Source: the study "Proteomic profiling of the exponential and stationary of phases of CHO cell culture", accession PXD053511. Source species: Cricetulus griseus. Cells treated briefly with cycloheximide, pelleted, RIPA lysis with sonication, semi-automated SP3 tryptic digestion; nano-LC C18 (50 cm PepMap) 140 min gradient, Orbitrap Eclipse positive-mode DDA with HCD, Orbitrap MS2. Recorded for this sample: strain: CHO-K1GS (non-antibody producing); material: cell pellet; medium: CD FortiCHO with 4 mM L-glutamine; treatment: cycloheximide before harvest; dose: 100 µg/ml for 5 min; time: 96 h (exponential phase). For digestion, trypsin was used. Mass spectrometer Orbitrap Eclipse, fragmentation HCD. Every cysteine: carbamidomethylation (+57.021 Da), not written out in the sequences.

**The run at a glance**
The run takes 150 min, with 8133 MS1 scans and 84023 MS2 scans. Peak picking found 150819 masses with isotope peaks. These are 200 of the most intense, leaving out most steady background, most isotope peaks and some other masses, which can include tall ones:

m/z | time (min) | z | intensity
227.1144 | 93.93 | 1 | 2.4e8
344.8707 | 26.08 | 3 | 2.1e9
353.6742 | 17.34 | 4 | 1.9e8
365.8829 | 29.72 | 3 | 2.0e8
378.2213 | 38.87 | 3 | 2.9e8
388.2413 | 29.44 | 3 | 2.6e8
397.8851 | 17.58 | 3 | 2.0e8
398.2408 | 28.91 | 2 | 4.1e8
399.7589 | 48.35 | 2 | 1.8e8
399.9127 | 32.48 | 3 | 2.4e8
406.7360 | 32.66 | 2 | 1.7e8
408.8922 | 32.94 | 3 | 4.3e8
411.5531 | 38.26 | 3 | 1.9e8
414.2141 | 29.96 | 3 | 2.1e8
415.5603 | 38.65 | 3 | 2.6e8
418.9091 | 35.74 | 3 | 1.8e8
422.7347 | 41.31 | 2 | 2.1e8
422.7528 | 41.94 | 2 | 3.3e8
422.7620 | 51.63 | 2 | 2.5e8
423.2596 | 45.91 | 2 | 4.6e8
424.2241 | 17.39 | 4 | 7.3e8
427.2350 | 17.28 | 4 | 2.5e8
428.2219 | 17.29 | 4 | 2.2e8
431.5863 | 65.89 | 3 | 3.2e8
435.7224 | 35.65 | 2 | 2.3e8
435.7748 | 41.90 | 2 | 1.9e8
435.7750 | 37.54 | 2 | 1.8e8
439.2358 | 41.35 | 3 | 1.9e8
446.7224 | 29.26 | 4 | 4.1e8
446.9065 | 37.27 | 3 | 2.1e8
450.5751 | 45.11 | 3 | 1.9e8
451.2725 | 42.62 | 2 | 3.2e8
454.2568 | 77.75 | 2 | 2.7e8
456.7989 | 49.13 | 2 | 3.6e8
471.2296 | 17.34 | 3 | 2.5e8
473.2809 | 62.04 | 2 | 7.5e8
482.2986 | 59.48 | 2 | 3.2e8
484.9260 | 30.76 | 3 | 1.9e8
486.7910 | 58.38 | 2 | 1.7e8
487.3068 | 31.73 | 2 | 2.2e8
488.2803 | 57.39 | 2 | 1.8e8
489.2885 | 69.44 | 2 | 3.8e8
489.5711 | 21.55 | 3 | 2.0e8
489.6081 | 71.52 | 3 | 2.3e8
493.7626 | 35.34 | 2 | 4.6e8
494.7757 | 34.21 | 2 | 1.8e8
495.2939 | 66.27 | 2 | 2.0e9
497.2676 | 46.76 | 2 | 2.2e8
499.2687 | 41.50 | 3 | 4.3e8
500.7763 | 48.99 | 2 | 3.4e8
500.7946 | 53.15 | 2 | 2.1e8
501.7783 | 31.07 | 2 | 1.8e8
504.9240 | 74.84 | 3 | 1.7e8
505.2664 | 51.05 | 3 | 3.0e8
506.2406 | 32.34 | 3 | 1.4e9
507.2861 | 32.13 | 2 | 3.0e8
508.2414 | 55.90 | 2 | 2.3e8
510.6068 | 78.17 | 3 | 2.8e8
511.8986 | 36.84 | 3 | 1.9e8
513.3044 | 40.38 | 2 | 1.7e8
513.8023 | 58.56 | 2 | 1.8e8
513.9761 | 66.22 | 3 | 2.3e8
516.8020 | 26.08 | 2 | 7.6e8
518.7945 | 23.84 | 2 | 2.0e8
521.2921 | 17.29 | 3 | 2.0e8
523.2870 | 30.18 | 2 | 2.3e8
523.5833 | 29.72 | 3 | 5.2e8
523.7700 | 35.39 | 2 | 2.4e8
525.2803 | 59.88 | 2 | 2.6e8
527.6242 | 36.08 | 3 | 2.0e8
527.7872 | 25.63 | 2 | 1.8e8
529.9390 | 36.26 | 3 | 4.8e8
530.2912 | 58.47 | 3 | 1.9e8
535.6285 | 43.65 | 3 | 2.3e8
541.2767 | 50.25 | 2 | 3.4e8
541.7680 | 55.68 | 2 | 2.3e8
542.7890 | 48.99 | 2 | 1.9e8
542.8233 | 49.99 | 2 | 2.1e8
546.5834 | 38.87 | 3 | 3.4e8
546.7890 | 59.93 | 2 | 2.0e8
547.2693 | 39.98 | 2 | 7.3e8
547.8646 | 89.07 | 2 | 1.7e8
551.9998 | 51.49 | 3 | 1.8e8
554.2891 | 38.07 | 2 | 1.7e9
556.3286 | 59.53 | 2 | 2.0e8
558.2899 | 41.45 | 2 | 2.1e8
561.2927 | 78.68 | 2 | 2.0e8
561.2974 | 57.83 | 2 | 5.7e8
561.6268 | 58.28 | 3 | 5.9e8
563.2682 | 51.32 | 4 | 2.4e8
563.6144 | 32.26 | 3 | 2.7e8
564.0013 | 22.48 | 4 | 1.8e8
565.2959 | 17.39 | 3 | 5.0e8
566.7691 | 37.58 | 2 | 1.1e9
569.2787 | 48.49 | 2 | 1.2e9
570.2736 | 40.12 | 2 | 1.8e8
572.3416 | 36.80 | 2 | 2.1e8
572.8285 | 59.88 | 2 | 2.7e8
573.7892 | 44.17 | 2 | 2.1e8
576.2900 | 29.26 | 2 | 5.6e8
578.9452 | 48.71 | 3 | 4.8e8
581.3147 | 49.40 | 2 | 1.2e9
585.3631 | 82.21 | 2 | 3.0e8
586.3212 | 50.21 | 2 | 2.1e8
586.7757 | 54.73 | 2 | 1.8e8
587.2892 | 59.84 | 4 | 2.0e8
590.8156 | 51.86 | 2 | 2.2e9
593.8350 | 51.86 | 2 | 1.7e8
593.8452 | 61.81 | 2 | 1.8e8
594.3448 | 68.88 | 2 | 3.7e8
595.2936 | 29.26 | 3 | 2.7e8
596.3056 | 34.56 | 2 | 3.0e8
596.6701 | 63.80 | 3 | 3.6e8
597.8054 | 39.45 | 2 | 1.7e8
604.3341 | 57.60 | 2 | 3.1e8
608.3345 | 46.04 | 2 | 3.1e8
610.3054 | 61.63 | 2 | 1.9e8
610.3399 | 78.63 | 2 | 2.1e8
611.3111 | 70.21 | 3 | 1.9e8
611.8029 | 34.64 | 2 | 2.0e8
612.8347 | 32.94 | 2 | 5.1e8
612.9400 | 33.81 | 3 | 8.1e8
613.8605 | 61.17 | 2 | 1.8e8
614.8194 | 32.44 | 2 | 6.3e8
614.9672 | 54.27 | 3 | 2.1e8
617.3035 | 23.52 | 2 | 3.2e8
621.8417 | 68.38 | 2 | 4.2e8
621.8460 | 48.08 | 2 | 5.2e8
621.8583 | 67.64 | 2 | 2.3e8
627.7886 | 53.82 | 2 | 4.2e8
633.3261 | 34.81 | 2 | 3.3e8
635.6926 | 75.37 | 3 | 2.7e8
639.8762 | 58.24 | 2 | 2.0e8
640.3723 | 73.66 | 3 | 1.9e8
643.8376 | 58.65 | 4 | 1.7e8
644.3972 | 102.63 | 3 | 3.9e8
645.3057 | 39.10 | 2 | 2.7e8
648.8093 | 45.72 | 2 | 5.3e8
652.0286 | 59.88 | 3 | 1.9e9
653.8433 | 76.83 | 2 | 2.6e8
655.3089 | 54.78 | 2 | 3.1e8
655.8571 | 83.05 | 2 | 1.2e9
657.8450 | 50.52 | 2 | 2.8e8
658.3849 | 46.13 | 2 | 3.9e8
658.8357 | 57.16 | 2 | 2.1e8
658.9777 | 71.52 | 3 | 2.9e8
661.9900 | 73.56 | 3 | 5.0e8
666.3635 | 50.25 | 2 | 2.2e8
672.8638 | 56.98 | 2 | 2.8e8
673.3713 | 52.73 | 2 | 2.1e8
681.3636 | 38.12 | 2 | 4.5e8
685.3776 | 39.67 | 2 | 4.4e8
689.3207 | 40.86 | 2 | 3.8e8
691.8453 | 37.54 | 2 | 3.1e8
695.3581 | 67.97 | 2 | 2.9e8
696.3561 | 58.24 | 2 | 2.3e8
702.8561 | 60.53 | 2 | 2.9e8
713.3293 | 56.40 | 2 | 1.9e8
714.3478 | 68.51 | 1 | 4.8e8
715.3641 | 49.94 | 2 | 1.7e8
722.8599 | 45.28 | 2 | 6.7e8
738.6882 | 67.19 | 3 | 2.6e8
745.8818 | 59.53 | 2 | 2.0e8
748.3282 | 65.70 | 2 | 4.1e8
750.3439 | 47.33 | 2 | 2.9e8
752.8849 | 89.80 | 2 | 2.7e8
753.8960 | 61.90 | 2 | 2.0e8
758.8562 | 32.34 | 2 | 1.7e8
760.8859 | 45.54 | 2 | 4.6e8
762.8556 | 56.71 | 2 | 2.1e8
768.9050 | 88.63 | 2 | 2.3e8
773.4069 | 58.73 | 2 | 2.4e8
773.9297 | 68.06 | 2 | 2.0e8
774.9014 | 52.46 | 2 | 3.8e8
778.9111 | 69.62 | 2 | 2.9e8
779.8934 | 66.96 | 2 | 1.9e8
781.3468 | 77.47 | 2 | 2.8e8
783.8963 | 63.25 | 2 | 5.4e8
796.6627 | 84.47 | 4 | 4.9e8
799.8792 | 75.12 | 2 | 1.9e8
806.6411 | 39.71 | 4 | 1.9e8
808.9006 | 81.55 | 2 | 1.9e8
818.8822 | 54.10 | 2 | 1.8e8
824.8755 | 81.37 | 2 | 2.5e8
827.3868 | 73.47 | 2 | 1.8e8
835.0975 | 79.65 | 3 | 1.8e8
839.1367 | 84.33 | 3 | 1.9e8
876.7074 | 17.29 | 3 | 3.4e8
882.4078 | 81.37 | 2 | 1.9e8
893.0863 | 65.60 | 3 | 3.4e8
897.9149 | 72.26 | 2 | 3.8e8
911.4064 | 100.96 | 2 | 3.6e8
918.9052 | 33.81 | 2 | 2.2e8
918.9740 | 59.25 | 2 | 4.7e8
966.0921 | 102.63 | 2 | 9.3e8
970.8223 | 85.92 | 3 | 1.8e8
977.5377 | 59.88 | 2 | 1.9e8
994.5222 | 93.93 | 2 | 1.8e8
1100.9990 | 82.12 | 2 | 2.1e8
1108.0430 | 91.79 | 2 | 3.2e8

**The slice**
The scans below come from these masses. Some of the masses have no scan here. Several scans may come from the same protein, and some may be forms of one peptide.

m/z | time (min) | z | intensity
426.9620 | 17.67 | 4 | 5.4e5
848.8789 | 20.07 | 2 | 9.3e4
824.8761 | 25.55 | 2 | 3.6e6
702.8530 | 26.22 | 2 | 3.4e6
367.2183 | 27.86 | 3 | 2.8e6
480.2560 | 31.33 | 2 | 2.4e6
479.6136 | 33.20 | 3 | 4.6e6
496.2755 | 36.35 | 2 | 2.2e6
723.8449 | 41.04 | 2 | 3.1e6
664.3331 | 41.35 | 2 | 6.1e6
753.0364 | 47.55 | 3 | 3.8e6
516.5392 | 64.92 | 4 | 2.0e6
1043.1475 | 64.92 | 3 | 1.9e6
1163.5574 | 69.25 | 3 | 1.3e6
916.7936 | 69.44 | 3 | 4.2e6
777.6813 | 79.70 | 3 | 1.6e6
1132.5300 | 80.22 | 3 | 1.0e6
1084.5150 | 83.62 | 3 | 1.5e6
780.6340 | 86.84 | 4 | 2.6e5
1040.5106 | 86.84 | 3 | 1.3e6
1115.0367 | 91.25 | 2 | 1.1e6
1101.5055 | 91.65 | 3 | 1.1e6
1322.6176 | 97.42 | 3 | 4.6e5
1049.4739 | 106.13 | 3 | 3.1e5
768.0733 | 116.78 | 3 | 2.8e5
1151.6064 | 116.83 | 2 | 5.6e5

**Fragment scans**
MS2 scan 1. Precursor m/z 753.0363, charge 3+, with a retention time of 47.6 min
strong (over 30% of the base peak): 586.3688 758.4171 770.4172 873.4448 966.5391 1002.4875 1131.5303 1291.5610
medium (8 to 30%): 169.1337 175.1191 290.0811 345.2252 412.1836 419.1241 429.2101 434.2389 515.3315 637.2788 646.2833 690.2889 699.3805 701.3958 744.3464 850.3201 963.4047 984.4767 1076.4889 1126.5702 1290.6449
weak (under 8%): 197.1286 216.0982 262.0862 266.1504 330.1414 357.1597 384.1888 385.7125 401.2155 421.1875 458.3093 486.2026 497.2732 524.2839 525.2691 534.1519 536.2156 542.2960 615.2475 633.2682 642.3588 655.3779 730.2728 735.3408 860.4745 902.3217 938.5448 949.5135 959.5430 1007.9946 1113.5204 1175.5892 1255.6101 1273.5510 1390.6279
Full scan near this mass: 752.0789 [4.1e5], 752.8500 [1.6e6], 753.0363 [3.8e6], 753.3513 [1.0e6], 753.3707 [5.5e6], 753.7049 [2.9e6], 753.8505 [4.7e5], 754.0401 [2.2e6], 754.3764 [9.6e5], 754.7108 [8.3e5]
Identified fragments:
169.1337 → int. PV-CO
175.1191 → y1
197.1286 → int. PV
262.0862 → int. CE-CO
290.0811 → int. CE
345.2252 → y3
357.1597 → int. PVC
385.7125 → b8++
419.1241 → int. CEE
434.2389 → b9++
458.3093 → y4
486.2026 → int. PVCE
515.3315 → y5
524.2839 → b5-NH3
534.1519 → int. CEED
586.3688 → y6
615.2475 → int. PVCEE
637.2788 → y12-H2O++
642.3588 → b6
646.2833 → y12++
699.3805 → b7
701.3958 → y7
730.2728 → int. PVCEED
735.3408 → y14-H2O++
744.3464 → y14++
758.4171 → y8
770.4172 → b8
873.4448 → y9
938.5448 → a10
949.5135 → b10-NH3
966.5391 → b10
984.4767 → y10-H2O
1002.4875 → y10
1113.5204 → y11-H2O
1126.5702 → b11
1131.5303 → y11
1255.6101 → b12
1273.5510 → y12-H2O
1291.5610 → y12
1390.6279 → y13
Rank 1: KGINQTGAPVCEEDGDAGLGIR, 99%
Source protein: TP53-binding protein 1 (Tp53bp1, A0A9J7G6Z8)

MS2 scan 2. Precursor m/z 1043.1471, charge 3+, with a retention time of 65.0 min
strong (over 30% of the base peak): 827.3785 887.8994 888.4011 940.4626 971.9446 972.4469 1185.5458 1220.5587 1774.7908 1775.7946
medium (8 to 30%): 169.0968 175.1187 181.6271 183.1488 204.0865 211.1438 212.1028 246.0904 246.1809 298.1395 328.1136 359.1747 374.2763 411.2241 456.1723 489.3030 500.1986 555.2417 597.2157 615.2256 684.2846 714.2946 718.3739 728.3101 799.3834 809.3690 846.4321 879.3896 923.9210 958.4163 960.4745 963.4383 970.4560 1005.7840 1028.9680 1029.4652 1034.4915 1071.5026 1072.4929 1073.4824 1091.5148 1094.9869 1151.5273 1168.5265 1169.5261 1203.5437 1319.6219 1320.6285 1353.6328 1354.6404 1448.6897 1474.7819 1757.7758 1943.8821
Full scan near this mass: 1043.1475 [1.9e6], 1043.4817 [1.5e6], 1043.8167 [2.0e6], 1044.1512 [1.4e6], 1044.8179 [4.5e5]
Identified fragments:
169.0968 → int. PA
183.1488 → a2
211.1438 → b2
212.1028 → int. NP
246.0904 → int. MN
246.1809 → y2
298.1395 → int. PAE
328.1136 → int. PDD
359.1747 → int. LMN
374.2763 → y3
411.2241 → b4
456.1723 → int. PDDQ
489.3030 → y4
500.1986 → int. PAESD
555.2417 → int. PDDQV
615.2256 → int. PAESDD
684.2846 → int. PDDQVE
718.3739 → y6
728.3101 → b7
799.3834 → a8
809.3690 → b8-H2O
827.3785 → b8
846.4321 → y7
879.3896 → y15-NH3++
887.8994 → y15++
888.4011 → y15++ 13C
940.4626 → b9
960.4745 → y8
963.4383 → y17-NH3++
971.9446 → y17++
972.4469 → y17++ 13C
1028.9680 → y18++
1029.4652 → y18++ 13C
1071.5026 → b10
1091.5148 → y9
1168.5265 → b11-NH3
1169.5261 → b11-NH3 13C
1185.5458 → b11
1220.5587 → y10
1319.6219 → y11
1320.6285 → y11 13C
1353.6328 → b13
1354.6404 → b13 13C
1757.7758 → y15-NH3
1774.7908 → y15
1775.7946 → y15 13C
Rank 1: LPAESDDVLMNPAPDDQVEMNQNDDKVK, 98%
Source protein: TP53-binding protein 1 (Tp53bp1, A0A9J7G6Z8)

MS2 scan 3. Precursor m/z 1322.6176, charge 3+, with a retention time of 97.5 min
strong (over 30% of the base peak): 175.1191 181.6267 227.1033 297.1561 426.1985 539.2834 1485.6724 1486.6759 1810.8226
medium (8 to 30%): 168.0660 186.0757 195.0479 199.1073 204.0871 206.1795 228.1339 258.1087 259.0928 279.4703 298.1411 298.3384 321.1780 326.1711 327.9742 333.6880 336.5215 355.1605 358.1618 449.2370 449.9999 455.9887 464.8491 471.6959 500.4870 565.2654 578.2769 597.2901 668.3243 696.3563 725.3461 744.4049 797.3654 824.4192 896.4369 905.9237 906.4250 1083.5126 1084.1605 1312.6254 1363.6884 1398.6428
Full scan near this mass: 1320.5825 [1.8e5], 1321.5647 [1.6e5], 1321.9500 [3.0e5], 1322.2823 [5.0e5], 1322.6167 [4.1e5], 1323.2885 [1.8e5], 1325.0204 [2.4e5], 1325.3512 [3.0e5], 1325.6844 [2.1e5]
Identified fragments:
258.1087 → int. EGA
259.0928 → b2
297.1561 → int. PAQ
321.1780 → y3
326.1711 → int. EVP
355.1605 → int. PEGA
358.1618 → b3
426.1985 → int. PAQE
449.2370 → y4
539.2834 → int. PAQEL
578.2769 → y5
597.2901 → int. PEGALE
725.3461 → y6
896.4369 → b8
905.9237 → y16++
906.4250 → y16++ 13C
1363.6884 → b13
1398.6428 → y12
1485.6724 → y13
1486.6759 → y13 13C
1810.8226 → y16
Rank 1: EEVPAQELPEGALEVQMSSEPEVSSTQEDLFEQSSK isolated at M+2, 90%
Source protein: TP53-binding protein 1 (Tp53bp1, A0A9J7G6Z8)

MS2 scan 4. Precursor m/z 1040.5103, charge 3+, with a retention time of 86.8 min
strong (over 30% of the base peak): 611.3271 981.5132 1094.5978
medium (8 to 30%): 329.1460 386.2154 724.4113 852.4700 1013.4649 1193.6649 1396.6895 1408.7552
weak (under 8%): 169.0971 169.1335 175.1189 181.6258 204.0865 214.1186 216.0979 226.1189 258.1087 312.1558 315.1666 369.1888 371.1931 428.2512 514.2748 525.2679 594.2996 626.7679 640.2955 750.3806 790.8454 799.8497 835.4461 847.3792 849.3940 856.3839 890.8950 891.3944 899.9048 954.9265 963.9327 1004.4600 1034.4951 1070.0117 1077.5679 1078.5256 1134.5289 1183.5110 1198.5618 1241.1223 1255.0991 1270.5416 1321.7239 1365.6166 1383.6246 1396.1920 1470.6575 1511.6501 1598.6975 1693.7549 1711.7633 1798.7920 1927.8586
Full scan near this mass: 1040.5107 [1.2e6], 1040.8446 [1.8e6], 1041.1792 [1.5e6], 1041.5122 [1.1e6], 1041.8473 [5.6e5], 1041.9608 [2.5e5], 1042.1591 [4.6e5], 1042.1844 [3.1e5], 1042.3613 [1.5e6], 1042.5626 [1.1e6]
Identified fragments:
175.1189 → y1
214.1186 → b3
216.0979 → int. SQ
226.1189 → int. PQ
258.1087 → int. EQ
312.1558 → int. DPV
315.1666 → int. SQV
329.1460 → b4
369.1888 → y3-NH3
371.1931 → int. IEQ
386.2154 → y3
428.2512 → int. ISQV
514.2748 → y4
525.2679 → b6
594.2996 → y5-NH3
611.3271 → y5
640.2955 → b7
724.4113 → y6
790.8454 → b16-H2O++
799.8497 → b16++
835.4461 → y7-NH3
847.3792 → b17-H2O++
852.4700 → y7
856.3839 → b17++
890.8950 → b18-H2O++
891.3944 → b18-H2O++ 13C
899.9048 → b18++
954.9265 → b19-H2O++
963.9327 → b19++
981.5132 → y8
1004.4600 → b20-H2O++
1013.4649 → b20++
1070.0117 → b21++
1077.5679 → y9-NH3
1078.5256 → b11
1094.5978 → y9
1134.5289 → b22++
1193.6649 → y10
1198.5618 → b23++
1255.0991 → b24++
1321.7239 → y11
1396.1920 → y25++
1396.6895 → y25++ 13C
1408.7552 → y12
1511.6501 → b15
1693.7549 → b17-H2O
1711.7633 → b17
1798.7920 → b18
Rank 1: AAADPVDSTHLGTCDSISQVIEQLPQPNR, 99%
Source protein: TP53-binding protein 1 (Tp53bp1, A0A9J7G6Z8)

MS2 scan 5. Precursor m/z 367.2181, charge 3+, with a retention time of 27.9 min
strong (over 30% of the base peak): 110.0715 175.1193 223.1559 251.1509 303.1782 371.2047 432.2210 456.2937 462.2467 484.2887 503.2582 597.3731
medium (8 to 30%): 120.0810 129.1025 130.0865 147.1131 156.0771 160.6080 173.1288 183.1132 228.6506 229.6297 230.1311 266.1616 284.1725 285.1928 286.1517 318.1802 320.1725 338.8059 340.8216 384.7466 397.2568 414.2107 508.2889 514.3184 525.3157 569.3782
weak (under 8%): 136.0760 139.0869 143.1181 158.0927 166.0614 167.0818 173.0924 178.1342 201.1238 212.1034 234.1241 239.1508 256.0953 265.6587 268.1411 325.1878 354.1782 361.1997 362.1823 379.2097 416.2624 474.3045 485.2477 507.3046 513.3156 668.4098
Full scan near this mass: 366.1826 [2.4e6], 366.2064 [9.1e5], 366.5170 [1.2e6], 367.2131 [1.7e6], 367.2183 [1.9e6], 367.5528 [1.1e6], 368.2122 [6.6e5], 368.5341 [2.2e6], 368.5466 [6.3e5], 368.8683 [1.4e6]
Identified fragments:
110.0715 → Imm-H
129.1025 → y1-H2O
130.0865 → y1-NH3
147.1131 → y1
223.1559 → a2
251.1509 → b2
266.1616 → y2-H2O
284.1725 → y2
325.1878 → int. LPN
379.2097 → int. QIH
397.2568 → y3
462.2467 → b4
507.3046 → y4-H2O
508.2889 → y4-NH3
525.3157 → y4
Rank 1: HLPNLQIHK, 99%
Source protein: TP53-binding protein 1 (Tp53bp1, A0A9J7G6Z8)
Likely co-fragmented peptide: VRDLLAEQR (3+, m/z 367.21): y1 175.1193, y2 303.1782, b3 371.2047, y3 432.2210, b4 484.2887, y4 503.2582, b5 597.3731, b6 668.4098

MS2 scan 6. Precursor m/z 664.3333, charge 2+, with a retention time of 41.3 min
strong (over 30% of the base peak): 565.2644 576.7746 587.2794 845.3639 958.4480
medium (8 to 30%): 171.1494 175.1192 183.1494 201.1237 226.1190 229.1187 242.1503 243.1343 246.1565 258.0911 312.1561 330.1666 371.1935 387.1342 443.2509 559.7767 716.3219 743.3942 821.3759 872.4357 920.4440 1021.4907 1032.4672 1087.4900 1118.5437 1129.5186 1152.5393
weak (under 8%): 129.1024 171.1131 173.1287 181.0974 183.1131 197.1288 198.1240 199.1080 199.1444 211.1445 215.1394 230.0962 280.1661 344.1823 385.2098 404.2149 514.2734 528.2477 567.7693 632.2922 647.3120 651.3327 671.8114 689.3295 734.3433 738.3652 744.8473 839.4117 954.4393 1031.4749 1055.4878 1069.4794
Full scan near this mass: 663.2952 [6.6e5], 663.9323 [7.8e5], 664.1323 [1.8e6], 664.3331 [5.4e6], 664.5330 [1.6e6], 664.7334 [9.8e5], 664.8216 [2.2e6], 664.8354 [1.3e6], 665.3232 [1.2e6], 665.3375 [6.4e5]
Identified fragments:
129.1024 → y1-H2O
171.1494 → a2
199.1444 → b2
330.1666 → y3-NH3
371.1935 → int. LEGA
387.1342 → int. PCE
404.2149 → y4
565.2644 → y10++
743.3942 → y7
872.4357 → y8
1032.4672 → y9
1129.5186 → y10
Rank 1: VVPCEPLEGAEK, 90%
Source protein: TP53-binding protein 1 (Tp53bp1, A0A9J7G6Z8)
Likely co-fragmented peptide: VTELIESLNQKPQSAGDQPQPTDTSHTTHR (5+, m/z 663.93): y1 175.1192, b2 201.1237, b4 443.2509, y4 514.2734, y5 651.3327, y6 738.3652, y7 839.4117, y8 954.4393, y9 1055.4878, y10 1152.5393

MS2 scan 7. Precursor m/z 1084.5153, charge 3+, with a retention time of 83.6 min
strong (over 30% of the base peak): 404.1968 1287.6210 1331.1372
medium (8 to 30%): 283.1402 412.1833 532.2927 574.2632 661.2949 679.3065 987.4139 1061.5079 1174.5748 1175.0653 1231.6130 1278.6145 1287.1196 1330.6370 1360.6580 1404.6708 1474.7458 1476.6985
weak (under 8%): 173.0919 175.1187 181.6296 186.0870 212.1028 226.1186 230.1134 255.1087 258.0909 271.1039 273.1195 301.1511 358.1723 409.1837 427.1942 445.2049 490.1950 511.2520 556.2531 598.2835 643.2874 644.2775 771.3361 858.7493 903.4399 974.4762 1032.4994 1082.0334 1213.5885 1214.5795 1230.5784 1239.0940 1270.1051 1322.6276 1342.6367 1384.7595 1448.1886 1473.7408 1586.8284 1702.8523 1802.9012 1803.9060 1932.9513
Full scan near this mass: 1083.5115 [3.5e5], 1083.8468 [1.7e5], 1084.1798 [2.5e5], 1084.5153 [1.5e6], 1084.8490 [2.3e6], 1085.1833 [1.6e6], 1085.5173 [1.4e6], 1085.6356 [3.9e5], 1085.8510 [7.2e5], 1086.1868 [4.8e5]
Identified fragments:
173.0919 → b2
186.0870 → int. QG
212.1028 → int. TQ-H2O
226.1186 → int. PQ
230.1134 → int. TQ
255.1087 → int. QGS-H2O
258.0909 → int. PC
273.1195 → int. QGS
283.1402 → b3-H2O
301.1511 → b3
358.1723 → b4
404.1968 → y3
412.1833 → int. PQGE
427.1942 → b5-H2O
445.2049 → b5
511.2520 → int. PQGEV
532.2927 → y4
574.2632 → b6-H2O
661.2949 → b7-H2O
679.3065 → b7
903.4399 → y7
974.4762 → y8
1061.5079 → y9
1214.5795 → y11-NH3
1231.6130 → y11
1278.6145 → y23-NH3++
1287.1196 → y23++
1330.6370 → y24++
1342.6367 → y12-H2O
1360.6580 → y12
1473.7408 → y13
1474.7458 → y13 13C
1586.8284 → y14
1802.9012 → y16
1803.9060 → y16 13C
Rank 1: ATQGSFSPQGEVMETDLLEGLSANQEKPCK, 99%
Source protein: TP53-binding protein 1 (Tp53bp1, A0A9J7G6Z8)

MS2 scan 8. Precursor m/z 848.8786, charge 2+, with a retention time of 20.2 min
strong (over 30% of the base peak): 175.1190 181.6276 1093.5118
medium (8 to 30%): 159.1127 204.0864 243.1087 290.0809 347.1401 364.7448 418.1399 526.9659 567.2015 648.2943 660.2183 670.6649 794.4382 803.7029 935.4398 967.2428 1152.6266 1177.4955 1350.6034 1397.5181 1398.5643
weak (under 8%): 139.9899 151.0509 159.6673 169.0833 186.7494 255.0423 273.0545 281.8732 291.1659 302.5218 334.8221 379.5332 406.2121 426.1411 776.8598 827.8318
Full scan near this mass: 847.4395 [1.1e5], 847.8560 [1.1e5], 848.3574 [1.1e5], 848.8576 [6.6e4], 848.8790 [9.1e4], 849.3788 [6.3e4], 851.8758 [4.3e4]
Identified fragments:
159.1127 → a2
291.1659 → y3
347.1401 → b3
418.1399 → int. CEQ
648.2943 → y6
935.4398 → y9
1093.5118 → y11
1350.6034 → y13
Rank 1: SVCEQGTSTVDQNSGK, 90%
Source protein: TP53-binding protein 1 (Tp53bp1, A0A9J7G6Z8)

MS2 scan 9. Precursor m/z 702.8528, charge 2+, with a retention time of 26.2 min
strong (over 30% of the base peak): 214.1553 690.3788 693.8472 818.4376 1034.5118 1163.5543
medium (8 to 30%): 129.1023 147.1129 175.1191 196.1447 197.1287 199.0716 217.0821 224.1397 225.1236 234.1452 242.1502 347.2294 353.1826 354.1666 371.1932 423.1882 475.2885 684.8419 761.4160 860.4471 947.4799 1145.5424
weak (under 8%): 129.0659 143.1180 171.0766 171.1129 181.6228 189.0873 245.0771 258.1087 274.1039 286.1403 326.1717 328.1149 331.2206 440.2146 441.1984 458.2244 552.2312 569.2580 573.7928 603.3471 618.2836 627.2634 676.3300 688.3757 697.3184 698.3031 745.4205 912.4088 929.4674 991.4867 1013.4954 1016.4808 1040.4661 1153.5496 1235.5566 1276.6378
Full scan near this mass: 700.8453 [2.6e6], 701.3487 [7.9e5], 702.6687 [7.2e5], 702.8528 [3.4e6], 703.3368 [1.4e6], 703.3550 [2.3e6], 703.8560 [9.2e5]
Identified fragments:
129.0659 → int. GA
129.1023 → y1-H2O
147.1129 → y1
189.0873 → int. ES-CO
199.0716 → int. ES-H2O
214.1553 → a2
217.0821 → int. ES
224.1397 → b2-H2O
225.1236 → b2-NH3
234.1452 → y2
242.1502 → b2
258.1087 → int. EGA
274.1039 → int. SEG
347.2294 → y3
353.1826 → b3-H2O
354.1666 → b3-NH3
371.1932 → b3
440.2146 → b4-H2O
441.1984 → b4-NH3
458.2244 → b4
475.2885 → y4
569.2580 → b5-H2O
603.3471 → y5
627.2634 → b6-NH3
690.3788 → y6
693.8472 → precursor-H2O++
697.3184 → b7-H2O
698.3031 → b7-NH3
761.4160 → y7
818.4376 → y8
912.4088 → b9-H2O
929.4674 → y9-H2O
947.4799 → y9
1034.5118 → y10
1040.4661 → b10-H2O
1145.5424 → y11-H2O
1153.5496 → b11-H2O
1163.5543 → y11
1276.6378 → y12
Rank 1: QLESEGASQQLSK, 99%
Source protein: TP53-binding protein 1 (Tp53bp1, A0A9J7G6Z8)

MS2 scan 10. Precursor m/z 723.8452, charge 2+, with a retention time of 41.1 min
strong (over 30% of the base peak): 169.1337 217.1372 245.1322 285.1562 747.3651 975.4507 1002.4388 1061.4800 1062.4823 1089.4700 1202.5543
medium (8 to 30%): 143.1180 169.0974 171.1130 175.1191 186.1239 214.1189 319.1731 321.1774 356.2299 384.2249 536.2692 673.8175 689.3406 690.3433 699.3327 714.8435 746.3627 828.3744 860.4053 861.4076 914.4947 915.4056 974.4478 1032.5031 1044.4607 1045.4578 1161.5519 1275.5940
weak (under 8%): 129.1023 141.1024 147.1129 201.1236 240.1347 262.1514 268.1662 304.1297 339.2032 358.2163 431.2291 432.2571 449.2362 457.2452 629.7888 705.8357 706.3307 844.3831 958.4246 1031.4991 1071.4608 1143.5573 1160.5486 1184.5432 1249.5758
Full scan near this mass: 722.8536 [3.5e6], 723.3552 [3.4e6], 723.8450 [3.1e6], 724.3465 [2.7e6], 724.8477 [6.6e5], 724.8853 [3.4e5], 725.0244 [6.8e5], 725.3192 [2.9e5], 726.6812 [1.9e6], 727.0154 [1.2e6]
Identified fragments:
129.1023 → y1-H2O
147.1129 → y1
217.1372 → a2
245.1322 → b2
321.1774 → y3
358.2163 → b3
431.2291 → y4-H2O
449.2362 → y4
536.2692 → y5
699.3327 → y6
714.8435 → precursor-H2O++
828.3744 → y7
915.4056 → y8
1002.4388 → y9
1071.4608 → y10-H2O
1089.4700 → y10
1184.5432 → y11-H2O
1202.5543 → y11
Rank 1: LMLSSSEYSQSSK, 99%
Source protein: TP53-binding protein 1 (Tp53bp1, A0A9J7G6Z8)
Likely co-fragmented peptide: GINVSNNGPCLGSR (2+, m/z 722.85): b2 171.1130, y1 175.1191, y2 262.1514, b3 285.1562, y3 319.1731, b4 384.2249, y4 432.2571, y6 689.3406, y7 746.3627, y8 860.4053, y9 974.4478, y10 1061.4800, y11 1160.5486

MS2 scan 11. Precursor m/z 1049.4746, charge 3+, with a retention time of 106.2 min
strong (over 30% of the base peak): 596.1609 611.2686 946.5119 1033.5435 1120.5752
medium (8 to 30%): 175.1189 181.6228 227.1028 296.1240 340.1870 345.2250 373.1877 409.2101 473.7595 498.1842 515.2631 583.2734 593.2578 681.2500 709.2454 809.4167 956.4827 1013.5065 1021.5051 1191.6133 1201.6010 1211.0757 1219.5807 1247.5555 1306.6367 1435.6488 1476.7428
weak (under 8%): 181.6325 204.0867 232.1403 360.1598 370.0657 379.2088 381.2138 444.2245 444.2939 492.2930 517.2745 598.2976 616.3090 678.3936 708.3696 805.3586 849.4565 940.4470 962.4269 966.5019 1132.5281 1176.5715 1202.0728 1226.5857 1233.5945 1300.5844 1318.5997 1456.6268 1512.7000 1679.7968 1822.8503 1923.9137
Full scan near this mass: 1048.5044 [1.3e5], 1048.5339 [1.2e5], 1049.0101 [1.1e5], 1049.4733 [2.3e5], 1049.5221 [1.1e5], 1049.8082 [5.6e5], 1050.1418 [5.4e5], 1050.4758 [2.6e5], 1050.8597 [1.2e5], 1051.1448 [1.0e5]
Identified fragments:
175.1189 → y1
227.1028 → int. PE
340.1870 → int. PEI
345.2250 → y3
370.0657 → b3
373.1877 → int. PFQ
444.2245 → int. PFQA
444.2939 → y4
473.7595 → y9++
498.1842 → b5-H3PO4
515.2631 → int. PFQAA
517.2745 → y10++
596.1609 → b5
611.2686 → b6-H3PO4
616.3090 → int. PFQAAT
678.3936 → y6
681.2500 → a6
709.2454 → b6
849.4565 → y8
946.5119 → y9
1033.5435 → y10
1120.5752 → y11
1191.6133 → y12
1211.0757 → y25-NH3++
1219.5807 → y25++
1306.6367 → y13
1476.7428 → y15
1822.8503 → y19
1923.9137 → y20
Rank 1: SDS[+79.9663]PEIPFQAATGSSDGLDASSPGNSFVGLR, 85% / S[+79.9663]DSPEIPFQAATGSSDGLDASSPGNSFVGLR, 15%
These differ only in where the modification sits.
Source protein: TP53-binding protein 1 (Tp53bp1, A0A9J7G6Z8)

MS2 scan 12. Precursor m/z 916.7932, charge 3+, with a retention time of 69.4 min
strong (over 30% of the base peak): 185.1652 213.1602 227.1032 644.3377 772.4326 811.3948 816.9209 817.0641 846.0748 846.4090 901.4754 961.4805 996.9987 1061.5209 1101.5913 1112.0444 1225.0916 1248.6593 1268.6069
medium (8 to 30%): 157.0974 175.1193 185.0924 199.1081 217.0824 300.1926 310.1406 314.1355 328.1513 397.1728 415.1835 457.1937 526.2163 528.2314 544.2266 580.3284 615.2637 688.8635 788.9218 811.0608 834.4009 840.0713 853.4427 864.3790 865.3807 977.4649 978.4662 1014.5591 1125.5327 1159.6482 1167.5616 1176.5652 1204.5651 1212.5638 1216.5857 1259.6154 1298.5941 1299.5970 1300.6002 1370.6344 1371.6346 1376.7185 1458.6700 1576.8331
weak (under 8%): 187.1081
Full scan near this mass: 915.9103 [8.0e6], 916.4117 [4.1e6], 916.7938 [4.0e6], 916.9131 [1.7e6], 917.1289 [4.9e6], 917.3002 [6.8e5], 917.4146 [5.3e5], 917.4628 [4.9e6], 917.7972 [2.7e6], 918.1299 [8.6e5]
Identified fragments:
157.0974 → int. SP-CO
175.1193 → y1
185.0924 → int. SP
185.1652 → a2
187.1081 → int. VS
199.1081 → int. PE-CO
213.1602 → b2
217.0824 → int. SE
227.1032 → int. PE
300.1926 → b3
310.1406 → int. PET-H2O
314.1355 → int. SPE
328.1513 → int. PET
415.1835 → int. SPET
457.1937 → int. PETE
528.2314 → int. PETEA
615.2637 → int. PETEAS
644.3377 → y6
688.8635 → y12++
772.4326 → y7
788.9218 → y14++
817.0641 → y22+++
846.0748 → y23+++
846.4090 → y23+++ 13C
853.4427 → y15++
901.4754 → y8
961.4805 → y17++
996.9987 → y18++
1014.5591 → y9
1061.5209 → y19++
1101.5913 → y10
1112.0444 → y20++
1167.5616 → y21-H2O++
1176.5652 → y21++
1216.5857 → y22-NH3++
1225.0916 → y22++
1248.6593 → y11
1268.6069 → y23++
1376.7185 → y12
1576.8331 → y14
Rank 1: LVSPETEASEESLQFSLEKPATAER, 99%
Source protein: TP53-binding protein 1 (Tp53bp1, A0A9J7G6Z8)

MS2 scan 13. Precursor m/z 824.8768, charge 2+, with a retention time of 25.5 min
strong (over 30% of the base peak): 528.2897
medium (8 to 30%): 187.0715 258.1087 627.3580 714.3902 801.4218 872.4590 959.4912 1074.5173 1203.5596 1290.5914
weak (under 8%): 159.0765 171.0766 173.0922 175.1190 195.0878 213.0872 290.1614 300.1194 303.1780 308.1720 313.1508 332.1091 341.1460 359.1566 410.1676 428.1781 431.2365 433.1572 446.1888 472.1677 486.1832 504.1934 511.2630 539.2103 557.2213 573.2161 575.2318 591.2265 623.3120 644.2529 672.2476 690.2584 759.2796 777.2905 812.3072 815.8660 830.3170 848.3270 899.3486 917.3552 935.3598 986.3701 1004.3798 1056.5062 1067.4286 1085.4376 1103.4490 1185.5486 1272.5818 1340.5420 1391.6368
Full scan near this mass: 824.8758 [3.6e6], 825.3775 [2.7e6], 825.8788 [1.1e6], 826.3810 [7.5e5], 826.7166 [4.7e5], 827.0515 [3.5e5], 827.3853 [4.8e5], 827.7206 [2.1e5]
Identified fragments:
159.0765 → a2
173.0922 → int. AT
175.1190 → y1
187.0715 → b2
258.1087 → b3
303.1780 → y2
332.1091 → int. SED
341.1460 → b4-H2O
359.1566 → b4
428.1781 → b5-H2O
431.2365 → y3
433.1572 → int. TSED
446.1888 → b5
511.2630 → y4-NH3
528.2897 → y4
557.2213 → b6-H2O
575.2318 → b6
627.3580 → y5
672.2476 → b7-H2O
690.2584 → b7
714.3902 → y6
759.2796 → b8-H2O
777.2905 → b8
801.4218 → y7
815.8660 → precursor-H2O++
830.3170 → b9-H2O
848.3270 → b9
872.4590 → y8
917.3552 → b10-H2O
935.3598 → b10
959.4912 → y9
1004.3798 → b11-H2O
1056.5062 → y10-H2O
1074.5173 → y10
1103.4490 → b12-H2O
1185.5486 → y11-H2O
1203.5596 → y11
1272.5818 → y12-H2O
1290.5914 → y12
1391.6368 → y13
Rank 1: DAATSEDSASSVPQQR, 99%
Source protein: TP53-binding protein 1 (Tp53bp1, A0A9J7G6Z8)

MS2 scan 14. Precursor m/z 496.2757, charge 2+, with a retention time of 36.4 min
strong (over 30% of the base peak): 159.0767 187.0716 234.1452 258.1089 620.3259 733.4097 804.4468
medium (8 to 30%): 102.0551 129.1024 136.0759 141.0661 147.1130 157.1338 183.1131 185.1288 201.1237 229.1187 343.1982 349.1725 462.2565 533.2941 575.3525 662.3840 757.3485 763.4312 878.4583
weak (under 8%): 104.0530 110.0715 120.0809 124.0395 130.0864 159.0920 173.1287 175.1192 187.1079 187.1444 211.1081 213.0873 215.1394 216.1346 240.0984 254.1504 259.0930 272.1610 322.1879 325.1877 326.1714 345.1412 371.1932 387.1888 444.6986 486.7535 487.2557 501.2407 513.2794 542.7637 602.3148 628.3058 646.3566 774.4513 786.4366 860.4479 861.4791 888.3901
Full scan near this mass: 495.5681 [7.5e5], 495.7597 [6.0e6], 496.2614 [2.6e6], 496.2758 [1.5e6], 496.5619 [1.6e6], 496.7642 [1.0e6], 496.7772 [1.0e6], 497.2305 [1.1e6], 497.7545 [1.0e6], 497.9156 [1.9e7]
Identified fragments:
175.1192 → y1
201.1237 → a2
211.1081 → b2-H2O
229.1187 → b2
575.3525 → y5
662.3840 → y6
763.4312 → y7
860.4479 → y8-H2O
878.4583 → y8
Rank 1: IDTSSTVLR, 90%
Source protein: TP53-binding protein 1 (Tp53bp1, A0A9J7G6Z8)
Likely co-fragmented peptide: GEALSALDSK (2+, m/z 495.76): y1 147.1130, b2 187.0716, y2 234.1452, b3 258.1089, y3 349.1725, b4 371.1932, y4 462.2565, y5 533.2941, y6 620.3259, y7 733.4097, y8 804.4468

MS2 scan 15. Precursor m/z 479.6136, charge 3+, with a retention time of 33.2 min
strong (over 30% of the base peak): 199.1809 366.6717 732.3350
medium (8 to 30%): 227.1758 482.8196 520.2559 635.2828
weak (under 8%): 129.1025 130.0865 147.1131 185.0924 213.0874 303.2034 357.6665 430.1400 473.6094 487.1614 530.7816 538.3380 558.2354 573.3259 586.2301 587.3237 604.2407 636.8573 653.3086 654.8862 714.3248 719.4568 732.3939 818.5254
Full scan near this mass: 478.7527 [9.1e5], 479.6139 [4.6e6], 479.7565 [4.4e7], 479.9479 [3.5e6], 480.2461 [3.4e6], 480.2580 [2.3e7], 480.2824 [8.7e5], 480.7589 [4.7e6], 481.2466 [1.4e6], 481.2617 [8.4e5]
Identified fragments:
129.1025 → y1-H2O
130.0865 → y1-NH3
147.1131 → y1
473.6094 → precursor-H2O+++
482.8196 → y9++
530.7816 → b10-H2O++
538.3380 → y10-NH3++
587.3237 → b11-H2O++
636.8573 → b12-H2O++
654.8862 → y12++
Rank 1: QSEQPVRPVGLVK, 90%
Source protein: TP53-binding protein 1 (Tp53bp1, A0A9J7G6Z8)

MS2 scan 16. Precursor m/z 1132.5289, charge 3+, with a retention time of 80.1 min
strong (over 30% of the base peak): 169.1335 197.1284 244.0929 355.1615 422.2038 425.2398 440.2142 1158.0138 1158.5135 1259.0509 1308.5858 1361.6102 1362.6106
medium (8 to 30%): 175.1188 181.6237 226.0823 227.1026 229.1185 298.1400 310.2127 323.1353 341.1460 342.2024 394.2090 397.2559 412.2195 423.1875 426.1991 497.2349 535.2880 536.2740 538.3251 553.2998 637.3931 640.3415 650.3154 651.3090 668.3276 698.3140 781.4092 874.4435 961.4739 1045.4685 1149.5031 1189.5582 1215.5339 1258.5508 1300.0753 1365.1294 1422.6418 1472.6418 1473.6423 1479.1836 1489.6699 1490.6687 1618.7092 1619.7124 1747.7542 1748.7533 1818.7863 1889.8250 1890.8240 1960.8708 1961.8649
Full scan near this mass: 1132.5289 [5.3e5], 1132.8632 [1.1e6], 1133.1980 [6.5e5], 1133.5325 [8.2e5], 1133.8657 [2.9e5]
Identified fragments:
169.1335 → int. PV-CO
197.1284 → int. PV
226.0823 → b2-H2O
227.1026 → int. PE
229.1185 → int. LD
244.0929 → b2
310.2127 → int. PVL
323.1353 → b3-H2O
341.1460 → b3
342.2024 → int. LDI
355.1615 → int. PEQ
394.2090 → y6++
397.2559 → y3
412.2195 → a4
422.2038 → b4-H2O
423.1875 → b4-NH3
425.2398 → int. PVLD
426.1991 → int. PEQA
440.2142 → b4
497.2349 → int. PEQAA
535.2880 → b5-H2O
536.2740 → b5-NH3
538.3251 → int. PVLDI
553.2998 → b5
637.3931 → int. PVLDIV
640.3415 → y5
650.3154 → b6-H2O
668.3276 → b6
781.4092 → b7
874.4435 → y7
961.4739 → y8
1149.5031 → y21-NH3++
1158.0138 → y21++
1158.5135 → y21++ 13C
1189.5582 → y10
1258.5508 → y23++
1259.0509 → y23++ 13C
1361.6102 → y12
1362.6106 → y12 13C
1472.6418 → y13-NH3
1473.6423 → y13-NH3 13C
1489.6699 → y13
1490.6687 → y13 13C
1618.7092 → y14
1619.7124 → y14 13C
1747.7542 → y15
1748.7533 → y15 13C
1818.7863 → y16
1889.8250 → y17
1890.8240 → y17 13C
1960.8708 → y18
1961.8649 → y18 13C
Rank 1: ENPVLDIVSNPEQAAAEEQGDNNSSFNEHLK, 99%
Source protein: TP53-binding protein 1 (Tp53bp1, A0A9J7G6Z8)

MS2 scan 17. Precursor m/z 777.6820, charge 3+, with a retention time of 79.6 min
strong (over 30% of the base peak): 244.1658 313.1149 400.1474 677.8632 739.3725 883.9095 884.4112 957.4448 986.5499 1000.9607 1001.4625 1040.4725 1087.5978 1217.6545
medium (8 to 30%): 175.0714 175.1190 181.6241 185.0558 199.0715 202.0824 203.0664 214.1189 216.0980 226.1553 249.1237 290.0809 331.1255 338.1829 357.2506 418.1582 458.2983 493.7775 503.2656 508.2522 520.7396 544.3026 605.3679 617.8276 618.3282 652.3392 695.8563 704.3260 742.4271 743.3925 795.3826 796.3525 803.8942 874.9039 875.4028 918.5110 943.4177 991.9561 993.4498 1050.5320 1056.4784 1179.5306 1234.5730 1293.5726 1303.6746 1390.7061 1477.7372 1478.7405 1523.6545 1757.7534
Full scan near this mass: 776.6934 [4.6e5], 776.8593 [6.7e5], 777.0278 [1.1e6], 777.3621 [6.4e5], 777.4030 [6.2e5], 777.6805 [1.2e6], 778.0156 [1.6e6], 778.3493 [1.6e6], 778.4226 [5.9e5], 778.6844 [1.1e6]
Identified fragments:
175.0714 → a2
185.0558 → b2-H2O
203.0664 → b2
216.0980 → int. SQ
226.1553 → y2-H2O
244.1658 → y2
249.1237 → int. FT
290.0809 → int. CE
313.1149 → b3-H2O
331.1255 → b3
357.2506 → y3
400.1474 → b4-H2O
418.1582 → b4
458.2983 → y4
493.7775 → y8++
544.3026 → y9++
605.3679 → y5
652.3392 → y11++
695.8563 → y12++
739.3725 → y13++
742.4271 → y6
743.3925 → int. PFHFTL
795.3826 → y14-NH3++
803.8942 → y14++
874.9039 → y15-H2O++
875.4028 → y15-NH3++
883.9095 → y15++
884.4112 → y15++ 13C
957.4448 → y16++
986.5499 → y8
991.9561 → y17-H2O++
1000.9607 → y17++
1001.4625 → y17++ 13C
1056.4784 → y18-NH3++
1087.5978 → y9
1303.6746 → y11
1390.7061 → y12
1477.7372 → y13
1478.7405 → y13 13C
Rank 1: DSQSFCESSSETPFHFTLPK, 99%
Source protein: TP53-binding protein 1 (Tp53bp1, A0A9J7G6Z8)

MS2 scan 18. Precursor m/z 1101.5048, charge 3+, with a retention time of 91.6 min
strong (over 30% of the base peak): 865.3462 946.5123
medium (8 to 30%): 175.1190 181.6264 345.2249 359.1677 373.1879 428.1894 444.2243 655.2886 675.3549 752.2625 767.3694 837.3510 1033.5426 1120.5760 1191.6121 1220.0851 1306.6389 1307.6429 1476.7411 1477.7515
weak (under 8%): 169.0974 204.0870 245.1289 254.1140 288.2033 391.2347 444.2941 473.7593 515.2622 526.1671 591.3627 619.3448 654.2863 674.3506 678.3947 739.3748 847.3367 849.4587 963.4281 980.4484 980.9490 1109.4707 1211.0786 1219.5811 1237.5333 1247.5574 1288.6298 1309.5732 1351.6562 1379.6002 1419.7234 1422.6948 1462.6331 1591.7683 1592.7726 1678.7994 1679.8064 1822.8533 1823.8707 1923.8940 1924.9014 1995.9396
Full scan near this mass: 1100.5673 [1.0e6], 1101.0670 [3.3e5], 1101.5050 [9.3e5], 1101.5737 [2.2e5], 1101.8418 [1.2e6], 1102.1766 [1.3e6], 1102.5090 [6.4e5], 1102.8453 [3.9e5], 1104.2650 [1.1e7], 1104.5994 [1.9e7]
Compared with scan 11, this peptide measures about 156.09 Da heavier. The peaks in common include scan 11's y10, y11, y12, y13, y15, y19, y20 and y25++. Moved by the same mass: that scan's b3 to 526.1671 (b4 here), b5 to 752.2625 (b6 here), b6 to 865.3462 (b7 here).
Identified fragments:
175.1190 → y1
245.1289 → int. PF
288.2033 → y2
345.2249 → y3
359.1677 → b3
373.1879 → int. PFQ
428.1894 → b4-H3PO4
444.2243 → int. PFQA
444.2941 → y4
473.7593 → y9++
515.2622 → int. PFQAA
526.1671 → b4
591.3627 → y5
654.2863 → b6-H3PO4
678.3947 → y6
752.2625 → b6
767.3694 → b7-H3PO4
837.3510 → a7
847.3367 → b7-H2O
849.4587 → y8
865.3462 → b7
946.5123 → y9
1033.5426 → y10
1109.4707 → b9
1120.5760 → y11
1191.6121 → y12
1211.0786 → y25-NH3++
1219.5811 → y25++
1220.0851 → y25++ 13C
1237.5333 → b10
1288.6298 → y13-H2O
1306.6389 → y13
1307.6429 → y13 13C
1379.6002 → b12
1419.7234 → y14
1462.6331 → b13-H2O
1476.7411 → y15
1477.7515 → y15 13C
1591.7683 → y16
1592.7726 → y16 13C
1678.7994 → y17
1679.8064 → y17 13C
1822.8533 → y19
1823.8707 → y19 13C
1923.8940 → y20
1924.9014 → y20 13C
Rank 1: RSDS[+79.9663]PEIPFQAATGSSDGLDASSPGNSFVGLR, 95%
Source protein: TP53-binding protein 1 (Tp53bp1, A0A9J7G6Z8)

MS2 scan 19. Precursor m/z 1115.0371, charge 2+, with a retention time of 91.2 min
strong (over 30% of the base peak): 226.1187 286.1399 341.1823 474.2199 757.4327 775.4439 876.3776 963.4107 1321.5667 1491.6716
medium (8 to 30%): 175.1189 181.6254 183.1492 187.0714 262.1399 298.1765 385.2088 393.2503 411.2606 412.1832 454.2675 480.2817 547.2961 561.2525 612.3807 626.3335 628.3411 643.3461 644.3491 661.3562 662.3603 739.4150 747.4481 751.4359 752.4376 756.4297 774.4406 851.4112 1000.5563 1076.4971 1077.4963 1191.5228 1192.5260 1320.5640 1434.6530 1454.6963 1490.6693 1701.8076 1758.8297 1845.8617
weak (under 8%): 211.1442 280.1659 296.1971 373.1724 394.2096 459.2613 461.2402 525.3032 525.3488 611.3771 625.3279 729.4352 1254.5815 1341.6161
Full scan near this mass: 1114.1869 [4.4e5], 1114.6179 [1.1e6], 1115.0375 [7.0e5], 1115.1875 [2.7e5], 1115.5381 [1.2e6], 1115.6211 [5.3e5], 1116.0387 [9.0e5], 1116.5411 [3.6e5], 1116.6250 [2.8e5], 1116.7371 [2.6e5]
Identified fragments:
187.0714 → b2
262.1399 → y2
280.1659 → int. ISP-H2O
286.1399 → b3
298.1765 → int. ISP
341.1823 → int. VSGP
385.2088 → b4
474.2199 → y4
561.2525 → y5
876.3776 → y8
963.4107 → y9
1076.4971 → y10
1077.4963 → y10 13C
1191.5228 → y11
1192.5260 → y11 13C
1320.5640 → y12
1321.5667 → y12 13C
1490.6693 → y14
Rank 1: DAVVSGPLGIEDISPSMSPDDK, 99%
Source protein: TP53-binding protein 1 (Tp53bp1, A0A9J7G6Z8)

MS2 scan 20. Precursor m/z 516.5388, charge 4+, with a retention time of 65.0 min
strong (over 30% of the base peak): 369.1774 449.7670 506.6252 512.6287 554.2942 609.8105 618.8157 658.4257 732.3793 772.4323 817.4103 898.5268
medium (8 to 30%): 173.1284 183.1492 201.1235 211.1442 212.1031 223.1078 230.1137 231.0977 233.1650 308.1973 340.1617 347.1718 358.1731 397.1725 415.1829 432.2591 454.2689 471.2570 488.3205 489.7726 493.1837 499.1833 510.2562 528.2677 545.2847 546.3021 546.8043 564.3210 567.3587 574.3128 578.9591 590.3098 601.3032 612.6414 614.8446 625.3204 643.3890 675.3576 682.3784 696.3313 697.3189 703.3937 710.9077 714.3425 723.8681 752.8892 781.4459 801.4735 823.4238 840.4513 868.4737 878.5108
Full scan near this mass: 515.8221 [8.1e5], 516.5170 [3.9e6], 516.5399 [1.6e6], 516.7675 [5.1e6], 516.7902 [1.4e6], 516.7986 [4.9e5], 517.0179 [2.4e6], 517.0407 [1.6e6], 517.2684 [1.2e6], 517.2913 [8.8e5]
Identified fragments:
230.1137 → int. TGA
308.1973 → int. IPP
397.1725 → b4-H2O
415.1829 → b4
449.7670 → y8++
510.2562 → b5-H2O
512.6287 → y15+++
528.2677 → b5
564.3210 → y11++
567.3587 → y5
614.8446 → y12++
625.3204 → b6
710.9077 → y14-H2O++
801.4735 → y7
898.5268 → y8
Rank 1: EGDIIPPLTGATPPHIGHLK, 90%
Source protein: TP53-binding protein 1 (Tp53bp1, A0A9J7G6Z8)
Likely co-fragmented peptide: GPGYGILSIR (2+, m/z 516.80): b3 212.1031, y4 488.3205, y6 658.4257, y8 878.5108

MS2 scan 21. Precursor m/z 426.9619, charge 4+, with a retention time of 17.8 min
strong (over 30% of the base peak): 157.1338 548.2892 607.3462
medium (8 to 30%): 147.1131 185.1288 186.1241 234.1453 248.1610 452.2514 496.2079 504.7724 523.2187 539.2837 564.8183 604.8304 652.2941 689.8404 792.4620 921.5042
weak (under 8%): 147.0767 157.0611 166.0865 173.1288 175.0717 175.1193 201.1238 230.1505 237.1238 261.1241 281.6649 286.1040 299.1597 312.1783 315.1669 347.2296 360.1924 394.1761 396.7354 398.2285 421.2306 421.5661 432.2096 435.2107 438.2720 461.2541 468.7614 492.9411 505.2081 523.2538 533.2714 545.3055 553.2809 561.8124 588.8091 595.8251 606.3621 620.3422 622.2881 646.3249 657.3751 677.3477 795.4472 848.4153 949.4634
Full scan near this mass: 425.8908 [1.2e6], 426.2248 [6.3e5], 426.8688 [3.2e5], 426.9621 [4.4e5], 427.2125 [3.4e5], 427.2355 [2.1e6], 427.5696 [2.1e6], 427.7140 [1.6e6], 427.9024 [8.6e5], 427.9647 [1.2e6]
Identified fragments:
147.1131 → y1
186.1241 → b2
234.1453 → y2
394.1761 → y3
435.2107 → b9++
505.2081 → y4-H2O
523.2187 → y4
533.2714 → b11-H2O++
622.2881 → y5
Rank 1: KGGDLHSSSLTVECSK, 90%
Source protein: TP53-binding protein 1 (Tp53bp1, A0A9J7G6Z8)

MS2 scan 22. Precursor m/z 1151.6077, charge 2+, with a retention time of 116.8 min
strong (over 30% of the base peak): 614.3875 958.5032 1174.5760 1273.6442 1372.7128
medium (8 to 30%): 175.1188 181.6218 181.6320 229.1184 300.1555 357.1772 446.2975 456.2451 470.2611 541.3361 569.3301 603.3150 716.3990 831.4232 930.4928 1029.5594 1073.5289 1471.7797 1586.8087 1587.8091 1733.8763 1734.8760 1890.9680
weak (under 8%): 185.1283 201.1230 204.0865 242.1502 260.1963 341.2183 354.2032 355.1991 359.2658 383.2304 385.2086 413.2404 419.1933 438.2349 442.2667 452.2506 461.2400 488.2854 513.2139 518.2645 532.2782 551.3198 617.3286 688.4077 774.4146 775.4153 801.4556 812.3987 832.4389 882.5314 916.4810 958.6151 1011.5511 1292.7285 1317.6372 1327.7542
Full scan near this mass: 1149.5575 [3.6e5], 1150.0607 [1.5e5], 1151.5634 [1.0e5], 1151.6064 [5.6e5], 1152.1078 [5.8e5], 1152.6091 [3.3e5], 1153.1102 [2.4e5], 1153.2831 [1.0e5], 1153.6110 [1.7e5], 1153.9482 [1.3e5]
Identified fragments:
185.1283 → int. IA
201.1230 → a2
229.1184 → b2
242.1502 → int. ALG
260.1963 → y2
300.1555 → b3
341.2183 → int. ALGV
355.1991 → int. PASV
359.2658 → y3
413.2404 → b4
419.1933 → int. GVFD
442.2667 → a5
446.2975 → y4
452.2506 → b5-H2O
461.2400 → int. VFDV
470.2611 → b5
513.2139 → int. PSCPA
541.3361 → a6
551.3198 → b6-H2O
569.3301 → b6
614.3875 → y6
716.3990 → b7
774.4146 → y7
831.4232 → b8
930.4928 → b9
958.5032 → y9
1011.5511 → b10-H2O
1029.5594 → b10
1073.5289 → y10
1174.5760 → y11
1273.6442 → y12
1372.7128 → y13
1471.7797 → y14
1586.8087 → y15
1587.8091 → y15 13C
1733.8763 → y16
1734.8760 → y16 13C
Rank 1: DIALGVFDVVVTDPSCPASVLK, 99%
Source protein: TP53-binding protein 1 (Tp53bp1, A0A9J7G6Z8)

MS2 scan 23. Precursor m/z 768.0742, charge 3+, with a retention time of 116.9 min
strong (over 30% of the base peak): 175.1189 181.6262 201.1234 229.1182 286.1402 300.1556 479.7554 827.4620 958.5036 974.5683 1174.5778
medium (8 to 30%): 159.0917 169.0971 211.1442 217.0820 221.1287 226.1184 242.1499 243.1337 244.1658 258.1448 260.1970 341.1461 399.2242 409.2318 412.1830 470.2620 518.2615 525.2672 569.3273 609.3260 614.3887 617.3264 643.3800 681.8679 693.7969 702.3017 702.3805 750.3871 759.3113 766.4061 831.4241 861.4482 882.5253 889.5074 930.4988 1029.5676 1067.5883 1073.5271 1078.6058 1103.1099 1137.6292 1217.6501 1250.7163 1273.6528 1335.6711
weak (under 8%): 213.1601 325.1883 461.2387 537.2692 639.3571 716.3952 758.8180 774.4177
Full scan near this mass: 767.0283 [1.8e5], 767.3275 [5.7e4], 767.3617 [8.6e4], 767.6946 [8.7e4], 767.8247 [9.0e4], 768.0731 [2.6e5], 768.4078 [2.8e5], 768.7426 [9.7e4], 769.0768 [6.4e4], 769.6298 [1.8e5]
Same neutral mass as scan 22, at another charge and at about the same time. The peaks in common include scan 22's b10, y2, y6, y7, y9, y10, y11 and y12.
Identified fragments:
169.0971 → int. PA
201.1234 → a2
213.1601 → int. VL
217.0820 → int. TD
229.1182 → b2
242.1499 → int. ALG
258.1448 → int. ASV
260.1970 → y2
300.1556 → b3
461.2387 → int. VFDV
470.2620 → b5
479.7554 → y9++
537.2692 → y10++
569.3273 → b6
614.3887 → y6
716.3952 → b7
774.4177 → y7
831.4241 → b8
861.4482 → y8
930.4988 → b9
958.5036 → y9
1029.5676 → b10
1073.5271 → y10
1174.5778 → y11
1273.6528 → y12
Rank 1: DIALGVFDVVVTDPSCPASVLK, 99%
Source protein: TP53-binding protein 1 (Tp53bp1, A0A9J7G6Z8)

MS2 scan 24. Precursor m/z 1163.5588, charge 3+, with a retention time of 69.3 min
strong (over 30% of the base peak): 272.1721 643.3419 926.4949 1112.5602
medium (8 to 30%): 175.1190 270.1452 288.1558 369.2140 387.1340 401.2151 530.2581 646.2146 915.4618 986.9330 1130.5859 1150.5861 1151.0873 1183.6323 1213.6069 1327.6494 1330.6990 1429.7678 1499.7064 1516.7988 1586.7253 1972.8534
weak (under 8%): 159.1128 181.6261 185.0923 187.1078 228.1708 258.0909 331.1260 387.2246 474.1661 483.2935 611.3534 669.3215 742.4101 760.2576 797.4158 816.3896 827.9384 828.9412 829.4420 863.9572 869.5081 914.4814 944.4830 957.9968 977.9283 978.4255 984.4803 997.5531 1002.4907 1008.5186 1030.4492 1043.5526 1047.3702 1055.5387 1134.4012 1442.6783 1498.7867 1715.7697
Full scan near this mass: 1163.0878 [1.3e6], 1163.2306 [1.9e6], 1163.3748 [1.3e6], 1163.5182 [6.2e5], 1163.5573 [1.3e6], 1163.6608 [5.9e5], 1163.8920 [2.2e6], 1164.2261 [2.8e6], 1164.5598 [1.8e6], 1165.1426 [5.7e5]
Identified fragments:
159.1128 → a2
175.1190 → y1
185.0923 → int. SP
187.1078 → b2
228.1708 → int. VK
258.0909 → int. PC
270.1452 → b3-H2O
272.1721 → y2
288.1558 → b3
331.1260 → int. DNT
369.2140 → b4-H2O
387.1340 → int. PCE
387.2246 → b4
401.2151 → y3
474.1661 → int. SPCE
530.2581 → y4
643.3419 → y5
646.2146 → int. PCESGD
742.4101 → y6
829.4420 → y7
869.5081 → b9
926.4949 → y8
977.9283 → y18-H2O++
978.4255 → y18-NH3++
986.9330 → y18++
1030.4492 → y19++
1055.5387 → y9
1112.5602 → y10
1183.6323 → b13
1213.6069 → y11
1327.6494 → y12
1330.6990 → b14
1429.7678 → b15
1442.6783 → y13
1498.7867 → b16-H2O
1499.7064 → y14
1516.7988 → b16
1586.7253 → y15
1715.7697 → y16
1972.8534 → y18
Rank 1: SVTVKPGTVGAGEFVSPCESGDNTGEPSVLEEPR, 99%
Source protein: TP53-binding protein 1 (Tp53bp1, A0A9J7G6Z8)

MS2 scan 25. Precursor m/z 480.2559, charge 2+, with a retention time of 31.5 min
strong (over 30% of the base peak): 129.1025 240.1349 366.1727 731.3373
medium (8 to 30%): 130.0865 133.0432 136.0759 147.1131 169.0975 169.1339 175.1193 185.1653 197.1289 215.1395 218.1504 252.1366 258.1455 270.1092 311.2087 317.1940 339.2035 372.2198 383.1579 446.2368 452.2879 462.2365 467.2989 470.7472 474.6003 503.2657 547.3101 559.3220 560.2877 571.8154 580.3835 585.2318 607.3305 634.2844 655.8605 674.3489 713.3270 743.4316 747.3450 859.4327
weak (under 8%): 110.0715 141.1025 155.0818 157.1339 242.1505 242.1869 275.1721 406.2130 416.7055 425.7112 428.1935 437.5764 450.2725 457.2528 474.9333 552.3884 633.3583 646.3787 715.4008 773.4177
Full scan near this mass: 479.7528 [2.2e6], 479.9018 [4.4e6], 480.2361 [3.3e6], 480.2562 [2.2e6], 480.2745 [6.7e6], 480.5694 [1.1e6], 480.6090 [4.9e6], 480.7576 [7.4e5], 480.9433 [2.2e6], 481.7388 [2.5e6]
Identified fragments:
129.1025 → y1-H2O
130.0865 → y1-NH3
147.1131 → y1
218.1504 → y2
372.2198 → y7++
547.3101 → y5
646.3787 → y6
743.4316 → y7
Rank 1: ESPVTIDAK, 90%
Source protein: TP53-binding protein 1 (Tp53bp1, A0A9J7G6Z8)
Likely co-fragmented peptide: KPAAVLKPGDWEK (3+, m/z 480.27): y3 462.2365, b5 467.2989, b6 580.3835, y5 634.2844, y6 731.3373, y7 859.4327

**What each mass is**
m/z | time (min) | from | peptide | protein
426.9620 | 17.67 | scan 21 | KGGDLHSSSLTVECSK | Tp53bp1
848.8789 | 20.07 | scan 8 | SVCEQGTSTVDQNSGK | Tp53bp1
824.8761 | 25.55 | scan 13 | DAATSEDSASSVPQQR | Tp53bp1
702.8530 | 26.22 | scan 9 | QLESEGASQQLSK | Tp53bp1
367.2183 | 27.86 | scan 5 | HLPNLQIHK | Tp53bp1
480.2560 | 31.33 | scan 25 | ESPVTIDAK | Tp53bp1
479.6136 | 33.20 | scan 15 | QSEQPVRPVGLVK | Tp53bp1
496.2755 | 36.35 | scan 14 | IDTSSTVLR | Tp53bp1
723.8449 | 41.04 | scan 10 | LMLSSSEYSQSSK | Tp53bp1
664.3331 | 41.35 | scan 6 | VVPCEPLEGAEK | Tp53bp1
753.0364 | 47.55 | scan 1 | KGINQTGAPVCEEDGDAGLGIR | Tp53bp1
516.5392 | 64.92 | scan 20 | EGDIIPPLTGATPPHIGHLK | Tp53bp1
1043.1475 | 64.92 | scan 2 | LPAESDDVLMNPAPDDQVEMNQNDDKVK | Tp53bp1
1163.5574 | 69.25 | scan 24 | SVTVKPGTVGAGEFVSPCESGDNTGEPSVLEEPR | Tp53bp1
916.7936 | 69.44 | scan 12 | LVSPETEASEESLQFSLEKPATAER | Tp53bp1
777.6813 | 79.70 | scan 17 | DSQSFCESSSETPFHFTLPK | Tp53bp1
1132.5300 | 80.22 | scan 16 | ENPVLDIVSNPEQAAAEEQGDNNSSFNEHLK | Tp53bp1
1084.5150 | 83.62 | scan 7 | ATQGSFSPQGEVMETDLLEGLSANQEKPCK | Tp53bp1
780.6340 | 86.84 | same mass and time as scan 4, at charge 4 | AAADPVDSTHLGTCDSISQVIEQLPQPNR | Tp53bp1
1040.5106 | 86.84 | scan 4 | AAADPVDSTHLGTCDSISQVIEQLPQPNR | Tp53bp1
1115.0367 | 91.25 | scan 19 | DAVVSGPLGIEDISPSMSPDDK | Tp53bp1
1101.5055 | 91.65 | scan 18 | RSDS[+79.9663]PEIPFQAATGSSDGLDASSPGNSFVGLR | Tp53bp1
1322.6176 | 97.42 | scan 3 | EEVPAQELPEGALEVQMSSEPEVSSTQEDLFEQSSK isolated at M+2 | Tp53bp1
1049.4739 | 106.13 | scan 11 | SDS[+79.9663]PEIPFQAATGSSDGLDASSPGNSFVGLR (site uncertain) | Tp53bp1
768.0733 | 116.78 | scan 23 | DIALGVFDVVVTDPSCPASVLK | Tp53bp1
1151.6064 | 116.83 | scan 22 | DIALGVFDVVVTDPSCPASVLK | Tp53bp1

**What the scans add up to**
- Scans 1, 2, 3, 4, 5, 6, 7, 8, 9, 10, 11, 12, 13, 14, 15, 16, 17, 18, 19, 20, 21, 22, 23, 24 and 25: 24 peptides of TP53-binding protein 1 (Tp53bp1, A0A9J7G6Z8). These scans cover residues 51-90, 94-122, 283-318, 480-495, 519-531, 563-590, 776-787, 870-878, 884-896, 901-940, 1001-1025, 1089-1147, 1182-1197, 1369-1390, 1417-1438, 1454-1494, 1693-1726 and 1918-1939 of its 1979 residues.